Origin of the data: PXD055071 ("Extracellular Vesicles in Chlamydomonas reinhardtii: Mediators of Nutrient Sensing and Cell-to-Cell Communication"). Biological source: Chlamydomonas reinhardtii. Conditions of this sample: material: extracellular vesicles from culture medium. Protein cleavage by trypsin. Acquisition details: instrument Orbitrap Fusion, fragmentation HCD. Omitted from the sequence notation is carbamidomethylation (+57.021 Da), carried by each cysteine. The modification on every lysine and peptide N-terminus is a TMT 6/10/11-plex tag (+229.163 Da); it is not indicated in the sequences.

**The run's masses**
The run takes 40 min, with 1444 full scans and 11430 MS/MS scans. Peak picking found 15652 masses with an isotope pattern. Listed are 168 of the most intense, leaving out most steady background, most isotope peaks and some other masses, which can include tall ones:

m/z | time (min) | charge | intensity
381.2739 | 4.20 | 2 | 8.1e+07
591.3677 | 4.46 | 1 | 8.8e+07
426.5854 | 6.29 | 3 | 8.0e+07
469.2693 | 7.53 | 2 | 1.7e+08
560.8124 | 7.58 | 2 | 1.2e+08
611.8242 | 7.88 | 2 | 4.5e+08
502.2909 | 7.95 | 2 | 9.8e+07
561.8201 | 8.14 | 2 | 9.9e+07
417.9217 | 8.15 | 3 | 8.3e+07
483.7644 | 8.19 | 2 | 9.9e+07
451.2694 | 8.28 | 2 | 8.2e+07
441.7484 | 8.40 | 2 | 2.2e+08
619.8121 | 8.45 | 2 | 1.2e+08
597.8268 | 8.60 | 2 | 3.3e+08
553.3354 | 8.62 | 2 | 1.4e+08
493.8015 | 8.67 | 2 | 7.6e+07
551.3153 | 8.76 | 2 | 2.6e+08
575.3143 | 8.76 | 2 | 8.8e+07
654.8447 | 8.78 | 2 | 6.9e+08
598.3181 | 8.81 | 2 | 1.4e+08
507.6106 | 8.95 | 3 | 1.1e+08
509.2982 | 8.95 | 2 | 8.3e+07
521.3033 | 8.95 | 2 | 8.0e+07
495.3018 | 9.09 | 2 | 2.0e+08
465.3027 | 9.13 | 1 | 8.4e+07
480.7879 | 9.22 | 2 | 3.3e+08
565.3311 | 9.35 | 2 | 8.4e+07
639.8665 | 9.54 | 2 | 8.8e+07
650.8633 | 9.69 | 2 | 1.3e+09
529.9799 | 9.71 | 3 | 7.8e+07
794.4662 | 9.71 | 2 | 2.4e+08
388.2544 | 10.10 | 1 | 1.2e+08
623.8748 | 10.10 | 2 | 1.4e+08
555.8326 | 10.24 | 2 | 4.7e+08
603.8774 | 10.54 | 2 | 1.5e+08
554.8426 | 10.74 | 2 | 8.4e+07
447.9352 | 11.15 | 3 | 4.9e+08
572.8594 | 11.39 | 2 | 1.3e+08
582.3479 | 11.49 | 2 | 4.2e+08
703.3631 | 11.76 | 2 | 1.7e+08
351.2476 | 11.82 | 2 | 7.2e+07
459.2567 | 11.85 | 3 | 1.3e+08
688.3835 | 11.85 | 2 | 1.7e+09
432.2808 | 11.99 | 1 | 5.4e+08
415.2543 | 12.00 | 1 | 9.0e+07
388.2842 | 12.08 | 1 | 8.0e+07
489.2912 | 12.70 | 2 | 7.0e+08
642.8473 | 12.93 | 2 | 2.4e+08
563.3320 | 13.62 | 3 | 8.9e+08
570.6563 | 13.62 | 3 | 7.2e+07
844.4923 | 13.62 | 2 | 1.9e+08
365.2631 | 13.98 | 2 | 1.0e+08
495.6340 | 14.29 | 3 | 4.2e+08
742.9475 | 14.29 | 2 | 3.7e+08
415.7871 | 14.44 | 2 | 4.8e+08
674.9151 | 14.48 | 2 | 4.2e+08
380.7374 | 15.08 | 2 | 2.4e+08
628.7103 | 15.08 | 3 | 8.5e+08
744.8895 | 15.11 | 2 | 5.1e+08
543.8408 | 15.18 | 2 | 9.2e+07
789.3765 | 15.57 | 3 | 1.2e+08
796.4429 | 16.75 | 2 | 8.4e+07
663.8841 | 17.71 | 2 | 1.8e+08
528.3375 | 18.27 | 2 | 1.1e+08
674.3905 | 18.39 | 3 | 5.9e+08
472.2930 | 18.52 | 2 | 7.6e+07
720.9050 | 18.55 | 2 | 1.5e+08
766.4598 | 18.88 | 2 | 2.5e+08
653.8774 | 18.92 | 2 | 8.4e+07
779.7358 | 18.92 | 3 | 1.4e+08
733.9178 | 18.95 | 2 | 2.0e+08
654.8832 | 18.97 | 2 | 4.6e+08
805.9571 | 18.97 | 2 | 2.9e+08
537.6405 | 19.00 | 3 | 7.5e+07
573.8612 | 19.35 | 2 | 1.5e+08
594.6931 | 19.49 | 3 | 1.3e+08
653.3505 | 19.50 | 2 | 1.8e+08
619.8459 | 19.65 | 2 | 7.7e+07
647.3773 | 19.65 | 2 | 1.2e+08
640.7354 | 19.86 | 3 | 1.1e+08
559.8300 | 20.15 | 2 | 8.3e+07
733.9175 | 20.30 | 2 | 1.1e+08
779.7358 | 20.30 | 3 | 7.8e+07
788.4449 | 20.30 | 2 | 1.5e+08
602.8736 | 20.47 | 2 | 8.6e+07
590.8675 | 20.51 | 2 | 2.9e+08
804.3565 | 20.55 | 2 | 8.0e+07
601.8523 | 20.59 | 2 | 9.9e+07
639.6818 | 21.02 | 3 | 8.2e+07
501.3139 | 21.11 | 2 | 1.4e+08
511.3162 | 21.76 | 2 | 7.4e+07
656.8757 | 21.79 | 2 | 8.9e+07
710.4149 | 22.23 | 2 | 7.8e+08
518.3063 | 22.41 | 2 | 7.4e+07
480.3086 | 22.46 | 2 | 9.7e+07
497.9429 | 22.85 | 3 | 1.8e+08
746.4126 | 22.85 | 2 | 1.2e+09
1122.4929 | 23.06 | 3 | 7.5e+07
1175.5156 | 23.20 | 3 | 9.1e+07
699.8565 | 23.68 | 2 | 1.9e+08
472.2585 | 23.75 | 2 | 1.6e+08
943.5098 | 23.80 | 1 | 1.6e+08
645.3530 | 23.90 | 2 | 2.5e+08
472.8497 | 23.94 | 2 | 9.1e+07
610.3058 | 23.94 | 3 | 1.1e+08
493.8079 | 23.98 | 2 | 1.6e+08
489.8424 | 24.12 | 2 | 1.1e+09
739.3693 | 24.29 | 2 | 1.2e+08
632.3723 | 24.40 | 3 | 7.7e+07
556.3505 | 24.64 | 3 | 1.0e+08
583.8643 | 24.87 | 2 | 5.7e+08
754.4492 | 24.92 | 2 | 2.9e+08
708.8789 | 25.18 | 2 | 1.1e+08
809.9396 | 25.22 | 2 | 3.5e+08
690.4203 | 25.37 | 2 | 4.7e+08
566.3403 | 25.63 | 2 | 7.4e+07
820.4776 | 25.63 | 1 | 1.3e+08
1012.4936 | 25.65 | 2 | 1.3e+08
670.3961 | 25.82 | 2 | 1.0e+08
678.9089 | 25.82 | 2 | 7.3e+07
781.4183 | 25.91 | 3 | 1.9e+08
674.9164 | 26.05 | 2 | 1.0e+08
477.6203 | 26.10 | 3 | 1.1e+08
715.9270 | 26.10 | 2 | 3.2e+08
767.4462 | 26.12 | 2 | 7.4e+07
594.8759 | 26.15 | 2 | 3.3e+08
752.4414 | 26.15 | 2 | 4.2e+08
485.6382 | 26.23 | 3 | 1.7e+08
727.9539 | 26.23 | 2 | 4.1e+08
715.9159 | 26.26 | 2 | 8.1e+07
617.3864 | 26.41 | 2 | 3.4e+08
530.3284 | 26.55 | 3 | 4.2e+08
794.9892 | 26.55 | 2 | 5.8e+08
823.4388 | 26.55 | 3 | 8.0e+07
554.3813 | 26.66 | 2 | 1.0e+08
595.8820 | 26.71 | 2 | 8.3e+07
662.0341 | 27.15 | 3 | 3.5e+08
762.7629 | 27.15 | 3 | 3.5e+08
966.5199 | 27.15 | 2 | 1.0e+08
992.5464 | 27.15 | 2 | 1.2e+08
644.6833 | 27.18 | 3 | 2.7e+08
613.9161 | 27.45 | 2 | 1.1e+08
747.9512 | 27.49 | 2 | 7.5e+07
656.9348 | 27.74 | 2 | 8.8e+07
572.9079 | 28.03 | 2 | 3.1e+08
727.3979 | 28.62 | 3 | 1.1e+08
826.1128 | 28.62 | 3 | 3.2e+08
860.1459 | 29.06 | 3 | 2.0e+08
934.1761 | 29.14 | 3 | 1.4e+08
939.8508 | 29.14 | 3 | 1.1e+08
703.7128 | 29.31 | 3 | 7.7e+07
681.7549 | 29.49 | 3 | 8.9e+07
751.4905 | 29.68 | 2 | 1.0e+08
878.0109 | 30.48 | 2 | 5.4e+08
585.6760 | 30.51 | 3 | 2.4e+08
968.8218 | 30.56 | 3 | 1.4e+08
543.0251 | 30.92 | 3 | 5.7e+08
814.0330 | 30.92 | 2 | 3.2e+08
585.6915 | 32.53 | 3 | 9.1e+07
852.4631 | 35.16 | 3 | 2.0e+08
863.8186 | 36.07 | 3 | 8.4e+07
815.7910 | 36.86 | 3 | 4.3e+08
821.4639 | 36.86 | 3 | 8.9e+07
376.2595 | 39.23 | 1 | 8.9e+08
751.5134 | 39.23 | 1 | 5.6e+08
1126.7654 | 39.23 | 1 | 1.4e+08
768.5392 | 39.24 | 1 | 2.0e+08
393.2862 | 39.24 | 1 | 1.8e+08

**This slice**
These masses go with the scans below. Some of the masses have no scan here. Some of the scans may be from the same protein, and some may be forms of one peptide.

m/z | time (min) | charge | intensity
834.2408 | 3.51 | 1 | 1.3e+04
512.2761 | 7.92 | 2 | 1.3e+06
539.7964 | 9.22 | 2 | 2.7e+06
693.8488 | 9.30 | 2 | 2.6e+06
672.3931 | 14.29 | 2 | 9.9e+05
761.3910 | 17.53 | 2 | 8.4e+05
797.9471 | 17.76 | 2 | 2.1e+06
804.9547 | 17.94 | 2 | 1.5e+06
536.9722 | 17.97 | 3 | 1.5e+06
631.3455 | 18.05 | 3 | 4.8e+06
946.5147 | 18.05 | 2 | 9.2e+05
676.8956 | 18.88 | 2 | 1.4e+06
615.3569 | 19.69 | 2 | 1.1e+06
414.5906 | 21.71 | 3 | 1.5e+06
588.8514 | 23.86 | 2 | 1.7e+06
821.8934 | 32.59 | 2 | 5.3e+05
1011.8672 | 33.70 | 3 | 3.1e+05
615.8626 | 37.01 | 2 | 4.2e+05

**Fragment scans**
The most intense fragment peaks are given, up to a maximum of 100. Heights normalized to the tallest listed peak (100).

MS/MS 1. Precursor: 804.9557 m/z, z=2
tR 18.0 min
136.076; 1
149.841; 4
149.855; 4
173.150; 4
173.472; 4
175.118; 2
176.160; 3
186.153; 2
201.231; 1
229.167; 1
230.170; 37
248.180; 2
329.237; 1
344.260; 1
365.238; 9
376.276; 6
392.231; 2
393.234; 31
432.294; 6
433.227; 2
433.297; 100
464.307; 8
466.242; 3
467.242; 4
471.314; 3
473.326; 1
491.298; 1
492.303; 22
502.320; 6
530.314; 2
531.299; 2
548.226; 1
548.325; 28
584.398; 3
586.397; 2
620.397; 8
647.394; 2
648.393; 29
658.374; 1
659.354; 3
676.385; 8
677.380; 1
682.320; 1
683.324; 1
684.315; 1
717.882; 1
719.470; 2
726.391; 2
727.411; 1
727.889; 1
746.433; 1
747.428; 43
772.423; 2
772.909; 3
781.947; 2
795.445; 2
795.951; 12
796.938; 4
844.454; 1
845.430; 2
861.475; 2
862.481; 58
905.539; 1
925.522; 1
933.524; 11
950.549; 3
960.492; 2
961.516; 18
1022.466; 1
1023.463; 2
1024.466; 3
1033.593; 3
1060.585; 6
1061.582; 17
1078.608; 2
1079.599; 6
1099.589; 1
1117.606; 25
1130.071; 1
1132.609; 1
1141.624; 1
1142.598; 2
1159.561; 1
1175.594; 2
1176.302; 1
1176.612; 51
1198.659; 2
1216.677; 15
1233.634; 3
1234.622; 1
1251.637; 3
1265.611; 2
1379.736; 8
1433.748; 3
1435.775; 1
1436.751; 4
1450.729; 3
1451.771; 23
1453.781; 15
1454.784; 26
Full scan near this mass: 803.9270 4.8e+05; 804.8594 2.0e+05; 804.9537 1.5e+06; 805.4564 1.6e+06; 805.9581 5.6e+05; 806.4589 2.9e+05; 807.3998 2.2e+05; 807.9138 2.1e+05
Labelled peaks:
136.076	imm. Y
230.170	cleaved tag
365.238	a1
376.276	y1
393.234	b1
433.297	y2
464.307	a2
492.303	b2
530.314	y3-H2O
531.299	y3-NH3
548.325	y3
620.397	a4
648.393	b4
658.374	y4-H2O
659.354	y4-NH3
676.385	y4
795.951	parent-H2O++
862.481	b6
933.524	b7
961.516	y7
1033.593	a8
1060.585	y8
1061.582	b8
1099.589	y9-H2O
1117.606	y9
1176.612	b9
1198.659	y10-H2O
1216.677	y10
1233.634	b10
ID: YVGVVDAQN(deam)GK (99%)
Source protein: ACT domain-containing protein (CHLRE_18g749447v5, A0A2K3CNJ5)

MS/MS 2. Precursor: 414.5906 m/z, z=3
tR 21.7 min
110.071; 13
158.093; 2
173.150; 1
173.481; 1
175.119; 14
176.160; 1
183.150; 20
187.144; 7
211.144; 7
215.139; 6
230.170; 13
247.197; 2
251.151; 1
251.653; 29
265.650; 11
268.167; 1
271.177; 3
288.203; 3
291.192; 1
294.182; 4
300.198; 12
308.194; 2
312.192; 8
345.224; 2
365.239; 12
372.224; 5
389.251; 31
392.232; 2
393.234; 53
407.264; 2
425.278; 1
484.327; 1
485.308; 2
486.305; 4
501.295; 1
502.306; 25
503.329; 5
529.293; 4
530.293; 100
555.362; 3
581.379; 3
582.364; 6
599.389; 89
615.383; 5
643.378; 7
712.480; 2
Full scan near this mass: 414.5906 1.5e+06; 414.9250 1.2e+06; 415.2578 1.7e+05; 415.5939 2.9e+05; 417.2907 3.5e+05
Labelled peaks:
110.071	imm. H
158.093	y1-NH3
175.119	y1
183.150	internal IP-CO
187.144	internal IT-CO
211.144	internal IP
215.139	internal IT
230.170	cleaved tag
251.151	internal HI
265.650	b2++
271.177	y2-NH3
288.203	y2
291.192	y5-H2O++
294.182	internal PIT-H2O
300.198	y5++
312.192	internal PIT
365.239	a1
372.224	y3-NH3
389.251	y3
393.234	b1
425.278	internal IPIT
484.327	y4-H2O
485.308	y4-NH3
530.293	b2
581.379	y5-H2O
582.364	y5-NH3
599.389	y5
615.383	a3
643.378	b3
712.480	y6
ID: YHIPITIR (99%)
Source protein: ACT domain-containing protein (CHLRE_18g749447v5, A0A2K3CNJ5)

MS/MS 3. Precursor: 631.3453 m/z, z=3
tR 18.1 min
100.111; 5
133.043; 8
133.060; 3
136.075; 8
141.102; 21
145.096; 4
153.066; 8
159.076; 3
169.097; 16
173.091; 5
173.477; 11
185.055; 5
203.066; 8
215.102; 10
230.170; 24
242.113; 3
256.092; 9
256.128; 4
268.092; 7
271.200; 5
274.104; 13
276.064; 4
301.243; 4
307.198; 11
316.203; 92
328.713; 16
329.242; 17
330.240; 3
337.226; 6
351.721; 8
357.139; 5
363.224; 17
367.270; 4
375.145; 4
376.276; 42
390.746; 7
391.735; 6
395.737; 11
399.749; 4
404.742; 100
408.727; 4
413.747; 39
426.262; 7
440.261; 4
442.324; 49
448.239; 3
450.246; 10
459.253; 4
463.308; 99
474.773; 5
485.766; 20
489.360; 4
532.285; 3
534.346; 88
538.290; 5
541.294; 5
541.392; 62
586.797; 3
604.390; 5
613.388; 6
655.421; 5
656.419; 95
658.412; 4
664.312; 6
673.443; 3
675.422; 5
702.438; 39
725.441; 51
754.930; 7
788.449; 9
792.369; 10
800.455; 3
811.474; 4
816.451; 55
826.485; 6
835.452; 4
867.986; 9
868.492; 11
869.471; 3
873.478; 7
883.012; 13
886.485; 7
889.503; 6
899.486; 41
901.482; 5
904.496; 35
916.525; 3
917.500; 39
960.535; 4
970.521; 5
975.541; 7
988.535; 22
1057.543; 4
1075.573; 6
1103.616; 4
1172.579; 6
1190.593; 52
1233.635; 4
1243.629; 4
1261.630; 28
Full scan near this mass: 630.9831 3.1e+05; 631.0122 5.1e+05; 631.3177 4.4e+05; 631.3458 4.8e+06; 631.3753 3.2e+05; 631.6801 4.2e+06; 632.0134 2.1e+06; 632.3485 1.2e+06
Labelled peaks:
133.043	imm. C(cam)
141.102	internal AP-CO
145.096	internal TA-CO
159.076	internal AS
169.097	internal AP
173.091	internal TA
185.055	internal SD-H2O
203.066	internal SD
215.102	internal VD
230.170	cleaved tag
256.092	internal ASD-H2O
256.128	internal PAS
274.104	internal ASD
276.064	internal DC
301.243	a1
307.198	y4-H2O++
316.203	y4++
329.242	b1
351.721	y5++
376.276	y1
442.324	b2
463.308	y2
534.346	y3
541.392	b3
613.388	y4-H2O
656.419	b4
702.438	y5
816.451	b5
886.485	y7-H2O
889.503	a6
899.486	b6-H2O
904.496	y7
917.500	b6
960.535	a7
970.521	b7-H2O
975.541	y8
988.535	b7
1075.573	b8
1172.579	b9-H2O
1190.593	b9
1233.635	a10
1243.629	b10-H2O
1261.630	b10
ID: VIVDCTASDAPASK (99%)
Source protein: ACT domain-containing protein (CHLRE_18g749447v5, A0A2K3CNJ5)

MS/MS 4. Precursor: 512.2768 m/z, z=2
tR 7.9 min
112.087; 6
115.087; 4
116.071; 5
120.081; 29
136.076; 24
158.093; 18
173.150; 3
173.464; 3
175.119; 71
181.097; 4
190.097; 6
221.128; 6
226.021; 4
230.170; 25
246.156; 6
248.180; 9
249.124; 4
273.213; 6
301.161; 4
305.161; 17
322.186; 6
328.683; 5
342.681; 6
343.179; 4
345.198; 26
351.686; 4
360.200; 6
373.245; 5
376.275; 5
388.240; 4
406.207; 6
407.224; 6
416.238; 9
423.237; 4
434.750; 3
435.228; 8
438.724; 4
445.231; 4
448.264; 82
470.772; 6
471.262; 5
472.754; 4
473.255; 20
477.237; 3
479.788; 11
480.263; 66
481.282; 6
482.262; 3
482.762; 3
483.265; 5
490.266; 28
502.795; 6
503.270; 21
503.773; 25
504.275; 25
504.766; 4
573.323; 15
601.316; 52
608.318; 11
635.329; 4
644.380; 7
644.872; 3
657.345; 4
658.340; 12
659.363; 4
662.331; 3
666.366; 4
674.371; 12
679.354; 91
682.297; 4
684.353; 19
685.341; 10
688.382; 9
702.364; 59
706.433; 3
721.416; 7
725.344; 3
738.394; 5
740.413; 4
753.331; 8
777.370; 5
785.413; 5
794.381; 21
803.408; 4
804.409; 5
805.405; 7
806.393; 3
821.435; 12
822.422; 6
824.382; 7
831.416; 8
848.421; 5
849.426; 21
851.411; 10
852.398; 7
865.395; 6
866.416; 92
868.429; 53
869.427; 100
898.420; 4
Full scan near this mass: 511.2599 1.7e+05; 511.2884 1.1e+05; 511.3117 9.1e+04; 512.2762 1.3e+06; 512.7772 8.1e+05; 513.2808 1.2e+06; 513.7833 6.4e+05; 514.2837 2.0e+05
Labelled peaks:
112.087	imm. R-NH3
120.081	imm. F
158.093	y1-NH3
175.119	y1
230.170	cleaved tag
305.161	y2-NH3
322.186	y2
345.198	b1
388.240	a2
406.207	y3-NH3
416.238	b2
423.237	y3
473.255	b3
503.270	parent-H2O++
503.773	parent-H2O++ iso1
504.275	parent-H2O++ iso2
573.323	a4
601.316	b4
608.318	y5
662.331	y6-NH3
674.371	a5
679.354	y6
684.353	b5-H2O
685.341	b5-NH3
702.364	b5
821.435	a6
831.416	b6-H2O
849.426	b6
ID: DAGQTFR (90%)
Source protein: non-specific serine/threonine protein kinase (CHLRE_01g016570v5, A0A2K3E5W6)

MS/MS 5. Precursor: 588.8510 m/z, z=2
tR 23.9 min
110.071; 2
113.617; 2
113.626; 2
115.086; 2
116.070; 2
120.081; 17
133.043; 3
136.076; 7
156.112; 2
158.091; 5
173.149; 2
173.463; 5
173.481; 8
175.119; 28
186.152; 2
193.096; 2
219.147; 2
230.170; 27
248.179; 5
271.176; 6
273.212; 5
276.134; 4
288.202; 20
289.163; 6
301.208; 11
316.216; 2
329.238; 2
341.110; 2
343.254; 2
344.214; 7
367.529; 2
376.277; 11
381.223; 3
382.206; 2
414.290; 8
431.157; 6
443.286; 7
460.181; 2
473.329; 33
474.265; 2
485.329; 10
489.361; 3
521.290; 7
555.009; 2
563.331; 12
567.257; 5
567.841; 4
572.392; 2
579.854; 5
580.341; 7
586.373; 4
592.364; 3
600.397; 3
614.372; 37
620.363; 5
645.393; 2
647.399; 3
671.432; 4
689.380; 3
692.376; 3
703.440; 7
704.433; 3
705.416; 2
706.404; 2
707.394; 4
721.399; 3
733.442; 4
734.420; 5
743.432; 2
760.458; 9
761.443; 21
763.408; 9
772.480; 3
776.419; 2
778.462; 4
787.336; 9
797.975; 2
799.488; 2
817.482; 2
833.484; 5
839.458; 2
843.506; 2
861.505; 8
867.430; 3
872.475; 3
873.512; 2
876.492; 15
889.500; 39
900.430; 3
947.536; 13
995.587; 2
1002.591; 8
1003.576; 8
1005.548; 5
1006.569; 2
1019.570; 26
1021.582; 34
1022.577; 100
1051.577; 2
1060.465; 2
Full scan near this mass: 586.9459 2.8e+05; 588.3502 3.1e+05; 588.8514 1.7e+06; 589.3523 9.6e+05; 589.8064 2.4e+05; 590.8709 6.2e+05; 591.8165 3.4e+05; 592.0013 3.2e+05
Labelled peaks:
120.081	imm. F
158.091	y1-NH3
175.119	y1
230.170	cleaved tag
271.176	y2-NH3
288.202	y2
316.216	a1
344.214	b1
443.286	b2
474.265	y4
579.854	parent-H2O++
580.341	parent-NH3++
703.440	b4
734.420	y6
743.432	b5-NH3
760.458	b5
833.484	y7
861.505	a6
872.475	b6-NH3
889.500	b6
1002.591	b7
ID: NVFIGELR (60%)
Source protein: Uncharacterized protein (CHLRE_08g379200v5, A8IZ88), if the peptide is right

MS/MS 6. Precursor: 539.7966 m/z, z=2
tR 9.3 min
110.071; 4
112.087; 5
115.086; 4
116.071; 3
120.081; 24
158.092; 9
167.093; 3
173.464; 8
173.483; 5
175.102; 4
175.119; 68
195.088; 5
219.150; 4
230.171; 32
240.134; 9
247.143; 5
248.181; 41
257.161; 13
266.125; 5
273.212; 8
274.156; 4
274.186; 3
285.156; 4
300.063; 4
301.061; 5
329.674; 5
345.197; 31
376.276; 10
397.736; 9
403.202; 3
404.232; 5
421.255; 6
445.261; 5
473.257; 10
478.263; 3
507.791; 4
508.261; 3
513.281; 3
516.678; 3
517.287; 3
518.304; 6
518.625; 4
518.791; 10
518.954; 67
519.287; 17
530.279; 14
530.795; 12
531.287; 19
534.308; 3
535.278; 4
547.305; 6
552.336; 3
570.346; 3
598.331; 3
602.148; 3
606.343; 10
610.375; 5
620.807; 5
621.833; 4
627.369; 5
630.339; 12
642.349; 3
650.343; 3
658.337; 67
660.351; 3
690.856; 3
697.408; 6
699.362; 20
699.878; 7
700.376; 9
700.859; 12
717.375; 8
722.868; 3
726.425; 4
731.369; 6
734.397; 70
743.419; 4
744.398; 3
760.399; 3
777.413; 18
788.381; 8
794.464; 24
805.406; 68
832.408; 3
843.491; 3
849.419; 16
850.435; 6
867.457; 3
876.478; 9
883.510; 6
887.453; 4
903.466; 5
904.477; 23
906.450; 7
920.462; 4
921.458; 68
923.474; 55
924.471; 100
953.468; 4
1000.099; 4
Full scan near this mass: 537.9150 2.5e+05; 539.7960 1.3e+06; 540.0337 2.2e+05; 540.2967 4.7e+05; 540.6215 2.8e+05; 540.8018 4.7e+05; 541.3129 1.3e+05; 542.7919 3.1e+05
Labelled peaks:
112.087	imm. R-NH3
120.081	imm. F
158.092	y1-NH3
175.119	y1
230.171	cleaved tag
257.161	y2-NH3
274.186	y2
345.197	b1
404.232	y3-NH3
421.255	y3
445.261	a2
473.257	b2
530.279	b3
530.795	parent-H2O++
531.287	parent-NH3++
606.343	y5
630.339	a4
658.337	b4
717.375	y6-NH3
734.397	y6
777.413	a5
788.381	b5-NH3
805.406	b5
876.478	a6
887.453	b6-NH3
904.477	b6
ID: DQGQFVR (99%)
Source protein: HNH nuclease domain-containing protein (CHLRE_09g403900v5, A8J1M7)

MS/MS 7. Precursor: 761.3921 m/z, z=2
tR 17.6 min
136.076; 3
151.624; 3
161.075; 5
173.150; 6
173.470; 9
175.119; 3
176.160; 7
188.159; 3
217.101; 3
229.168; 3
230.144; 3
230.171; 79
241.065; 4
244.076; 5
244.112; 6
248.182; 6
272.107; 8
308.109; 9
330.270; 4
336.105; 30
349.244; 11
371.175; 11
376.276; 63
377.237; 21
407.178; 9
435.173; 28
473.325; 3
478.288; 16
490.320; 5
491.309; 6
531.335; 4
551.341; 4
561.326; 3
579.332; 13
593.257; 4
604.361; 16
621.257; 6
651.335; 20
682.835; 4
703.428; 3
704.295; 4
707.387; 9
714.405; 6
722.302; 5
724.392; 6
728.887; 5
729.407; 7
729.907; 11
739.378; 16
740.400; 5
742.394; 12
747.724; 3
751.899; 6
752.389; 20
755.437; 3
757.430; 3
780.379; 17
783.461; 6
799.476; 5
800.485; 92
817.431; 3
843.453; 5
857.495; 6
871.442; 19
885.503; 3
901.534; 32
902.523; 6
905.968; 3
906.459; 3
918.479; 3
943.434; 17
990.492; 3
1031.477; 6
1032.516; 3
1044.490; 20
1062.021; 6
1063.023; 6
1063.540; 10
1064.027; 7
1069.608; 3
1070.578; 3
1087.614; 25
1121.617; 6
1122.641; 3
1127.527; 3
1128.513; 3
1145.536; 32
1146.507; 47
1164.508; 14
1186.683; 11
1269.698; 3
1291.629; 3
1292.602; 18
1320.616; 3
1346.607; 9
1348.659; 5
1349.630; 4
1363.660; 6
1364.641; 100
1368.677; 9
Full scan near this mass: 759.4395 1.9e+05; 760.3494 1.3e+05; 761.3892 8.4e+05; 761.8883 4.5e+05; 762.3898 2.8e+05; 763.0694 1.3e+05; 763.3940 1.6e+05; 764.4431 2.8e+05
Labelled peaks:
136.076	imm. Y
230.171	cleaved tag
349.244	a1
376.276	y1
377.237	b1
478.288	b2
491.309	y2
551.341	a3
561.326	b3-H2O
579.332	b3
651.335	y3
714.405	a4
724.392	b4-H2O
742.394	b4
752.389	parent-H2O++
780.379	y4
843.453	a5
871.442	b5
943.434	y5
1031.477	b6
1044.490	y6
1127.527	y7-H2O
1128.513	y7-NH3
1145.536	y7
1146.507	b7
ID: FTTYECDK (90%)
Source protein: Peptidase A1 domain-containing protein (CHLRE_01g026500v5, A0A2K3E6G6)

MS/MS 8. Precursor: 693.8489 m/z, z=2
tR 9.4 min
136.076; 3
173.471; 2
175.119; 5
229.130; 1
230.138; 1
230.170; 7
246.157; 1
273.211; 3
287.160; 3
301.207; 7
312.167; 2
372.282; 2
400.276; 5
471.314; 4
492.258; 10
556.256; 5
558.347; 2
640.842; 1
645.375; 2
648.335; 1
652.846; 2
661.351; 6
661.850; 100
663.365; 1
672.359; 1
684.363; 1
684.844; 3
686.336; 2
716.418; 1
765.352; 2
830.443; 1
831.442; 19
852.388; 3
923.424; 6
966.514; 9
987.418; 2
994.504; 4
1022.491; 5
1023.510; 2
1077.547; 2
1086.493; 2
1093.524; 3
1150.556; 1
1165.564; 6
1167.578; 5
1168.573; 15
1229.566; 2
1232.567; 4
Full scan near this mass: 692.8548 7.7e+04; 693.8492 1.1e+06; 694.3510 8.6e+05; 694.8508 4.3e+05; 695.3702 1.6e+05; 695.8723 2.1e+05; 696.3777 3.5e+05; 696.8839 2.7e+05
Labelled peaks:
136.076	imm. Y
175.119	y1
229.130	y2-NH3
230.170	cleaved tag
246.157	y2
273.211	a1
301.207	b1
372.282	a2
400.276	b2
471.314	b3
492.258	y4-CH4SO
556.256	y4
558.347	b4
645.375	b5
661.850	parent-CH4SO++
684.844	parent-H2O++
716.418	b6
765.352	y7-CH4SO
831.442	b7
852.388	y8-CH4SO
923.424	y9-CH4SO
966.514	a8
987.418	y9
994.504	b8
1022.491	y10-CH4SO
1077.547	b9-CH4SO
1086.493	y10
ID: AVASSADYM(ox)AR (99%)
Source protein: ACT domain-containing protein (CHLRE_18g749447v5, A0A2K3CNJ5)

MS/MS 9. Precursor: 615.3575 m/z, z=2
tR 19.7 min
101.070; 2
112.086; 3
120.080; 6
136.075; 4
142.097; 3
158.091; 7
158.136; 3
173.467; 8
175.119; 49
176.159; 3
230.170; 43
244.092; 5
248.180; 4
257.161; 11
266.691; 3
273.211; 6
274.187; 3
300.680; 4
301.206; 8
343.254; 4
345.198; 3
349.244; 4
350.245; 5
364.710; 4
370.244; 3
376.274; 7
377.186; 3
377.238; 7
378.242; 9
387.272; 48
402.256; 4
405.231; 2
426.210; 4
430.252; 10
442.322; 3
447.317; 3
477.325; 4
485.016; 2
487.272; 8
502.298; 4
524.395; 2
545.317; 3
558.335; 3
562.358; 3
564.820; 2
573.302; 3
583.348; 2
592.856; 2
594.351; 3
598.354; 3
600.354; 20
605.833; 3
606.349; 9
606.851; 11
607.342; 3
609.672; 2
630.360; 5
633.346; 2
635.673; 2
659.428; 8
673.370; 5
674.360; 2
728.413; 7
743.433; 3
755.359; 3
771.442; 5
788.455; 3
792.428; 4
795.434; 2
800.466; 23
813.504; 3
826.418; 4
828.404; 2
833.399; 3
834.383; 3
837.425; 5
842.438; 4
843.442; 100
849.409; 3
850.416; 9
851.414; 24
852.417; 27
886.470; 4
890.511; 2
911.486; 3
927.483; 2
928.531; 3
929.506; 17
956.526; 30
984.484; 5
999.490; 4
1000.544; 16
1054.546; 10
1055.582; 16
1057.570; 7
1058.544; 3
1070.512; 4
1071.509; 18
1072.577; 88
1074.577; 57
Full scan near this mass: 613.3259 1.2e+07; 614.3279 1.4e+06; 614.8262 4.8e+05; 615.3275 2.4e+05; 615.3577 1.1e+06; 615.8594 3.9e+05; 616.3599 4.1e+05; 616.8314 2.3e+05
Labelled peaks:
101.070	imm. Q
112.086	imm. R-NH3
158.091	y1-NH3
175.119	y1
230.170	cleaved tag
244.092	internal QD
257.161	y2-NH3
273.211	a1
274.187	y2
301.206	b1
370.244	y3-NH3
387.272	y3
402.256	a2
430.252	b2
487.272	b3
502.298	y4
600.354	b4
606.349	parent-H2O++
606.851	parent-NH3++
630.360	y5
728.413	b5
743.433	y6
800.466	y7
826.418	b6-NH3
843.442	b6
911.486	y8-H2O
928.531	a7
929.506	y8
956.526	b7
1055.582	b8
ID: AEGLQDIVR (99%)
Source protein: Uncharacterized protein (CHLRE_01g012350v5, A0A2K3E5I9)

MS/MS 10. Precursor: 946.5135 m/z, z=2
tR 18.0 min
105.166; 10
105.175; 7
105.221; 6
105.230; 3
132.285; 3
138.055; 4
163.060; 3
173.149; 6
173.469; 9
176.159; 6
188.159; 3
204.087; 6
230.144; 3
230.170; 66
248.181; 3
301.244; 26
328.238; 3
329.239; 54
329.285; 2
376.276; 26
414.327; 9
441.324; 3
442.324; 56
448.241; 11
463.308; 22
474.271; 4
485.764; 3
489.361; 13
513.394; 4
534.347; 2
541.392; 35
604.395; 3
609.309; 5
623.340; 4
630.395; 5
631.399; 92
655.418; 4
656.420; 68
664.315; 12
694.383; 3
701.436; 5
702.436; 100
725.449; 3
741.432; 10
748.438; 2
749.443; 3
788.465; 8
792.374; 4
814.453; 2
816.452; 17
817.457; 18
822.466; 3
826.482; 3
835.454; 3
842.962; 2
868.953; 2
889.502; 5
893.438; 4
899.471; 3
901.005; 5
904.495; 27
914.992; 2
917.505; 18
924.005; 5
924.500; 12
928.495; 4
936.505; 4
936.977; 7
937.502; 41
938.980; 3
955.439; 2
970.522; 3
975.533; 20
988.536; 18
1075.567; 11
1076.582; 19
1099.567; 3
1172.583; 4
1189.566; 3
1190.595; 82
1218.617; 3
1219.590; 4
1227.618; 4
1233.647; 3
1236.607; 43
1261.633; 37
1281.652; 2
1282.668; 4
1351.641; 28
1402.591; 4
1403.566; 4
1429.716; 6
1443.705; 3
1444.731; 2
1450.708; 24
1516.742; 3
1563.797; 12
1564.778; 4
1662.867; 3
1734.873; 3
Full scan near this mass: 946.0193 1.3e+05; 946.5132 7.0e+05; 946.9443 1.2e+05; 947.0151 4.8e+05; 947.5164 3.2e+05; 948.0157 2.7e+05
Same neutral mass as scan 3, in a different charge state and at about the same time. The peaks in common include scan 3's b9, b10, y1, y2, y3, y5, y7 and y8.
Labelled peaks:
230.170	cleaved tag
301.244	a1
329.239	b1
376.276	y1
414.327	a2
442.324	b2
463.308	y2
513.394	a3
534.347	y3
541.392	b3
631.399	y4
656.420	b4
702.436	y5
816.452	b5
817.457	y6
889.502	a6
904.495	y7
917.505	b6
937.502	parent-H2O++
970.522	b7-H2O
975.533	y8
988.536	b7
1075.567	b8
1076.582	y9
1172.583	b9-H2O
1190.595	b9
1219.590	y10-NH3
1236.607	y10
1261.633	b10
1351.641	y11
1429.716	b12
1450.708	y12
1516.742	b13
1563.797	y13
ID: VIVDCTASDAPASK (99%)
Source protein: ACT domain-containing protein (CHLRE_18g749447v5, A0A2K3CNJ5)

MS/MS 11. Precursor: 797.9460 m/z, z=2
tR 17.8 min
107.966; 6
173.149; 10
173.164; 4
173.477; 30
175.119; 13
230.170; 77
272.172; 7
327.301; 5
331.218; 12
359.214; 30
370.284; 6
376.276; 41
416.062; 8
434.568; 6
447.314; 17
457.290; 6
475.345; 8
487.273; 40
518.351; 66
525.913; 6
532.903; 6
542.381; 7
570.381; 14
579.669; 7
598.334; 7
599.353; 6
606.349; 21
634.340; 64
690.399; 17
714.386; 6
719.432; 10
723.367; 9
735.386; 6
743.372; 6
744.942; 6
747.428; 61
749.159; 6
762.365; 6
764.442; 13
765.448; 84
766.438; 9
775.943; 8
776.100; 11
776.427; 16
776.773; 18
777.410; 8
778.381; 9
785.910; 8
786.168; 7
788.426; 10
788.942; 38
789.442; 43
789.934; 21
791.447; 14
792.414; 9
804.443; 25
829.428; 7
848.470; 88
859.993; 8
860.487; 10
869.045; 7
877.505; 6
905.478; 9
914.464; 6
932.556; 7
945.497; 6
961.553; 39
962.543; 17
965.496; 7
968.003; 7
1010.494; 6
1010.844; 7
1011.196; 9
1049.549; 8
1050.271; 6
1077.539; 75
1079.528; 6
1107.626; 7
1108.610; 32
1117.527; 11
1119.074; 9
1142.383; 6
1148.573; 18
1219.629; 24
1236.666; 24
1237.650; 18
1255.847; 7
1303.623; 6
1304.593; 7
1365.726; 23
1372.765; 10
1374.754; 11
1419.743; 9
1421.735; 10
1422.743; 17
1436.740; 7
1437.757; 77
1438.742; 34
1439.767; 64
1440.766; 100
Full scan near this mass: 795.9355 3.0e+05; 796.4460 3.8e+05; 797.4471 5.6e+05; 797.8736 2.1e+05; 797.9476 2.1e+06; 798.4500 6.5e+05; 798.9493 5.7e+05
Labelled peaks:
230.170	cleaved tag
331.218	a1
359.214	b1
376.276	y1
447.314	y2
487.273	b2
518.351	y3
606.349	a3
634.340	b3
690.399	y5
719.432	a4
747.428	b4
788.942	parent-H2O++
789.442	parent-NH3++
791.447	y6
804.443	b5
848.470	y7
945.497	b7-NH3
961.553	y8
1049.549	a8
1077.539	b8
1108.610	y9
1148.573	b9
1219.629	b10
1236.666	y10
ID: EQFIGTGDAAK (99%)
Source protein: HNH nuclease domain-containing protein (CHLRE_09g403900v5, A8J1M7)

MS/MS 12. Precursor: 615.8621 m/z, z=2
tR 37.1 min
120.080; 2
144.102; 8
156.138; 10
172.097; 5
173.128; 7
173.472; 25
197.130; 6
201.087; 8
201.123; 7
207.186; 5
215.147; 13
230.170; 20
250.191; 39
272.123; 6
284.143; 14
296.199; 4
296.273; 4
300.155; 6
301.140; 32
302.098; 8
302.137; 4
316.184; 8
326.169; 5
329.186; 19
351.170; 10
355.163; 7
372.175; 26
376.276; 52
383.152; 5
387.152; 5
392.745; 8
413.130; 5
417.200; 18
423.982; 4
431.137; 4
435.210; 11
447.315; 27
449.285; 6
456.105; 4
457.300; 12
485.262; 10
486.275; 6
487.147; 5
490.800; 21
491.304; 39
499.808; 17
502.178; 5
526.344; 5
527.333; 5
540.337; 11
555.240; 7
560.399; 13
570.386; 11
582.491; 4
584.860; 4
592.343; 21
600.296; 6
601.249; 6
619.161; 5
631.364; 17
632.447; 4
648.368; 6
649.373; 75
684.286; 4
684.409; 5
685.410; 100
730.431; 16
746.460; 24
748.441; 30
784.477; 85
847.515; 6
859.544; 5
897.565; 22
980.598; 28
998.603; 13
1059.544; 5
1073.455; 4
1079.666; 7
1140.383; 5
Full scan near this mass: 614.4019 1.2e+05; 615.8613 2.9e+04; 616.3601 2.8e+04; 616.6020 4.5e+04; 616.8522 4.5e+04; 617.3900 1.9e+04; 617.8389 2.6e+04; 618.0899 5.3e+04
Labelled peaks: no assignments
ID: no confident match

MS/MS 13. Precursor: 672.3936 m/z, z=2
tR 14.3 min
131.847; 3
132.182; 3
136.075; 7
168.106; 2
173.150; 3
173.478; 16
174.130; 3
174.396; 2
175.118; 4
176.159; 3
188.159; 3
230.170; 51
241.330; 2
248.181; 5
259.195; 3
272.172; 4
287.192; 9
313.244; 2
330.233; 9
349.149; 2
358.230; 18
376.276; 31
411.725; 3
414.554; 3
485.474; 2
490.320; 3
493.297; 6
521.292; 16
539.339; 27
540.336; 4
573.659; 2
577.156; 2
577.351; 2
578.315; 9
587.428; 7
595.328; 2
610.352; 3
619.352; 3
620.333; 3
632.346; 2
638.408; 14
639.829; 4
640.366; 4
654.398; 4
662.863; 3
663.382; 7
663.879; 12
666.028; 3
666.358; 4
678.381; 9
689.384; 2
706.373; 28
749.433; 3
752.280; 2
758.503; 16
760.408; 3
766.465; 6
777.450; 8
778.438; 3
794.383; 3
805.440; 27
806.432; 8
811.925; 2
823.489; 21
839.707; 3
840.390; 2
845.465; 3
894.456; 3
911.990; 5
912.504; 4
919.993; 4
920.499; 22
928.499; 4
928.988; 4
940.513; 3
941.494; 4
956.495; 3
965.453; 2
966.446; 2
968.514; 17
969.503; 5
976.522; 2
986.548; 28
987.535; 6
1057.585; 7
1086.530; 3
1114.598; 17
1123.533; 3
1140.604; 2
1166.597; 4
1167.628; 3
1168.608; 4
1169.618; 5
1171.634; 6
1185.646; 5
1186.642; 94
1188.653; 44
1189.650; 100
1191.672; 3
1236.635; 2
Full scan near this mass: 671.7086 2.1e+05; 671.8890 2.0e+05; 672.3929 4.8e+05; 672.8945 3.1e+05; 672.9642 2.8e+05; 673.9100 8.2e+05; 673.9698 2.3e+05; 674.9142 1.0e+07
Labelled peaks:
136.075	imm. Y
230.170	cleaved tag
259.195	a1
287.192	b1
330.233	a2
349.149	internal YGQ
358.230	b2
376.276	y1
493.297	a3
521.292	b3
539.339	y2
578.315	b4
638.408	y3
663.382	parent-H2O++
663.879	parent-NH3++
678.381	a5
706.373	b5
749.433	y4-NH3
766.465	y4
777.450	a6
805.440	b6
823.489	y5
940.513	a7
968.514	b7
986.548	y6
1057.585	y7
ID: GAYGQVYK (99%)
Source protein: non-specific serine/threonine protein kinase (CHLRE_01g016570v5, A0A2K3E5W6)

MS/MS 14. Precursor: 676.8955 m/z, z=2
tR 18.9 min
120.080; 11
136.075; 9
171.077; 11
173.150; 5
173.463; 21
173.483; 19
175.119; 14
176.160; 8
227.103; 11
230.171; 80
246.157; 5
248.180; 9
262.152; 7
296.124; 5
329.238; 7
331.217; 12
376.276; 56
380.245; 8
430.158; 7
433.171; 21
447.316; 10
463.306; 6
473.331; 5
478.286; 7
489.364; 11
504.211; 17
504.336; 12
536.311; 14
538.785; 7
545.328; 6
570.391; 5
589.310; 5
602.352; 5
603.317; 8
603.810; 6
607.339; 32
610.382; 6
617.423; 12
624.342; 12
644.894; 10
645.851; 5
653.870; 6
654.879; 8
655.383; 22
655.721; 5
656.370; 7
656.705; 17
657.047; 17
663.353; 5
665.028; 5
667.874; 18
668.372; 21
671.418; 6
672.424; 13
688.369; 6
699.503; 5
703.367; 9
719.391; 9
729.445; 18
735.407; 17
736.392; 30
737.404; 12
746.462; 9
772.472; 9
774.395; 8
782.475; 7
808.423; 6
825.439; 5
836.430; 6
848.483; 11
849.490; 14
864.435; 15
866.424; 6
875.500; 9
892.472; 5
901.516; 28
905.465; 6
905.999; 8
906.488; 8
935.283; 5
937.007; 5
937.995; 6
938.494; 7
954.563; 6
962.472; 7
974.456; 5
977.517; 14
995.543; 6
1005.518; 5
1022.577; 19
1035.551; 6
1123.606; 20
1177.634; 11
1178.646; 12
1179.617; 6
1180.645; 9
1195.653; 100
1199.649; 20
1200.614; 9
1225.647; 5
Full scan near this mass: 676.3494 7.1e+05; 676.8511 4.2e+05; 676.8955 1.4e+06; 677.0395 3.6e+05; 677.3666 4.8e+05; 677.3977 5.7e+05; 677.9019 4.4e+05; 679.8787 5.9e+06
Labelled peaks:
120.080	imm. F
230.171	cleaved tag
331.217	b1
376.276	y1
478.286	b2
489.364	y2
589.310	b3-H2O
607.339	b3
617.423	y3
668.372	parent-NH3++
729.445	y4-NH3
746.462	y4
864.435	b5
875.500	y5
977.517	b6
1022.577	y6
ID: TFEEQLK (99%)
Source protein: Uncharacterized protein (CHLRE_03g150900v5, A0A2K3DVQ5)

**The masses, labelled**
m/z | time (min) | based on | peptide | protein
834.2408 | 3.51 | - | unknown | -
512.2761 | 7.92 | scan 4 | DAGQTFR | non-specific serine/threonine protein kinase (A0A2K3E5W6)
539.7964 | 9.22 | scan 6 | DQGQFVR | HNH nuclease domain-containing protein (A8J1M7)
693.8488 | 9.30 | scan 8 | AVASSADYM(ox)AR | ACT domain-containing protein (A0A2K3CNJ5)
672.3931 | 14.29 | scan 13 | GAYGQVYK | non-specific serine/threonine protein kinase (A0A2K3E5W6)
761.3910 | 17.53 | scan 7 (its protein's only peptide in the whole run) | FTTYECDK | Peptidase A1 domain-containing protein (A0A2K3E6G6) (rests on one peptide)
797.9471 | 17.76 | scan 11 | EQFIGTGDAAK | HNH nuclease domain-containing protein (A8J1M7)
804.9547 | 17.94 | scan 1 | YVGVVDAQN(deam)GK | ACT domain-containing protein (A0A2K3CNJ5)
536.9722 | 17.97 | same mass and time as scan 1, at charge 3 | YVGVVDAQN(deam)GK | ACT domain-containing protein (A0A2K3CNJ5)
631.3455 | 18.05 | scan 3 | VIVDCTASDAPASK | ACT domain-containing protein (A0A2K3CNJ5)
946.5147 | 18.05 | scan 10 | VIVDCTASDAPASK | ACT domain-containing protein (A0A2K3CNJ5)
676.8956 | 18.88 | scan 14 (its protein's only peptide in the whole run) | TFEEQLK | Uncharacterized protein (A0A2K3DVQ5) (rests on one peptide)
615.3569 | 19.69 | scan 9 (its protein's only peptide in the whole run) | AEGLQDIVR | Uncharacterized protein (A0A2K3E5I9) (rests on one peptide)
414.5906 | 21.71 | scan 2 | YHIPITIR | ACT domain-containing protein (A0A2K3CNJ5)
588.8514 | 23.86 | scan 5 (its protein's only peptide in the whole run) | NVFIGELR (uncertain) | Uncharacterized protein (A8IZ88), if the peptide is right (rests on one peptide)
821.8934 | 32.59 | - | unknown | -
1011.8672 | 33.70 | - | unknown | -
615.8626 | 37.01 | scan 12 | unknown | -

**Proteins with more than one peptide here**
- Scans 1, 2, 3, 8 and 10: 4 peptides of ACT domain-containing protein (CHLRE_18g749447v5, A0A2K3CNJ5). These scans cover residues 371-378, 651-664, 812-822 and 846-856 of its 923 residues.
- Scans 4 and 13: 2 peptides of non-specific serine/threonine protein kinase (CHLRE_01g016570v5, A0A2K3E5W6). These scans cover residues 20-27 and 303-309 of its 1524 residues.
- Scans 6 and 11: 2 peptides of HNH nuclease domain-containing protein (CHLRE_09g403900v5, A8J1M7). These scans cover residues 120-126 and 248-258 of its 348 residues.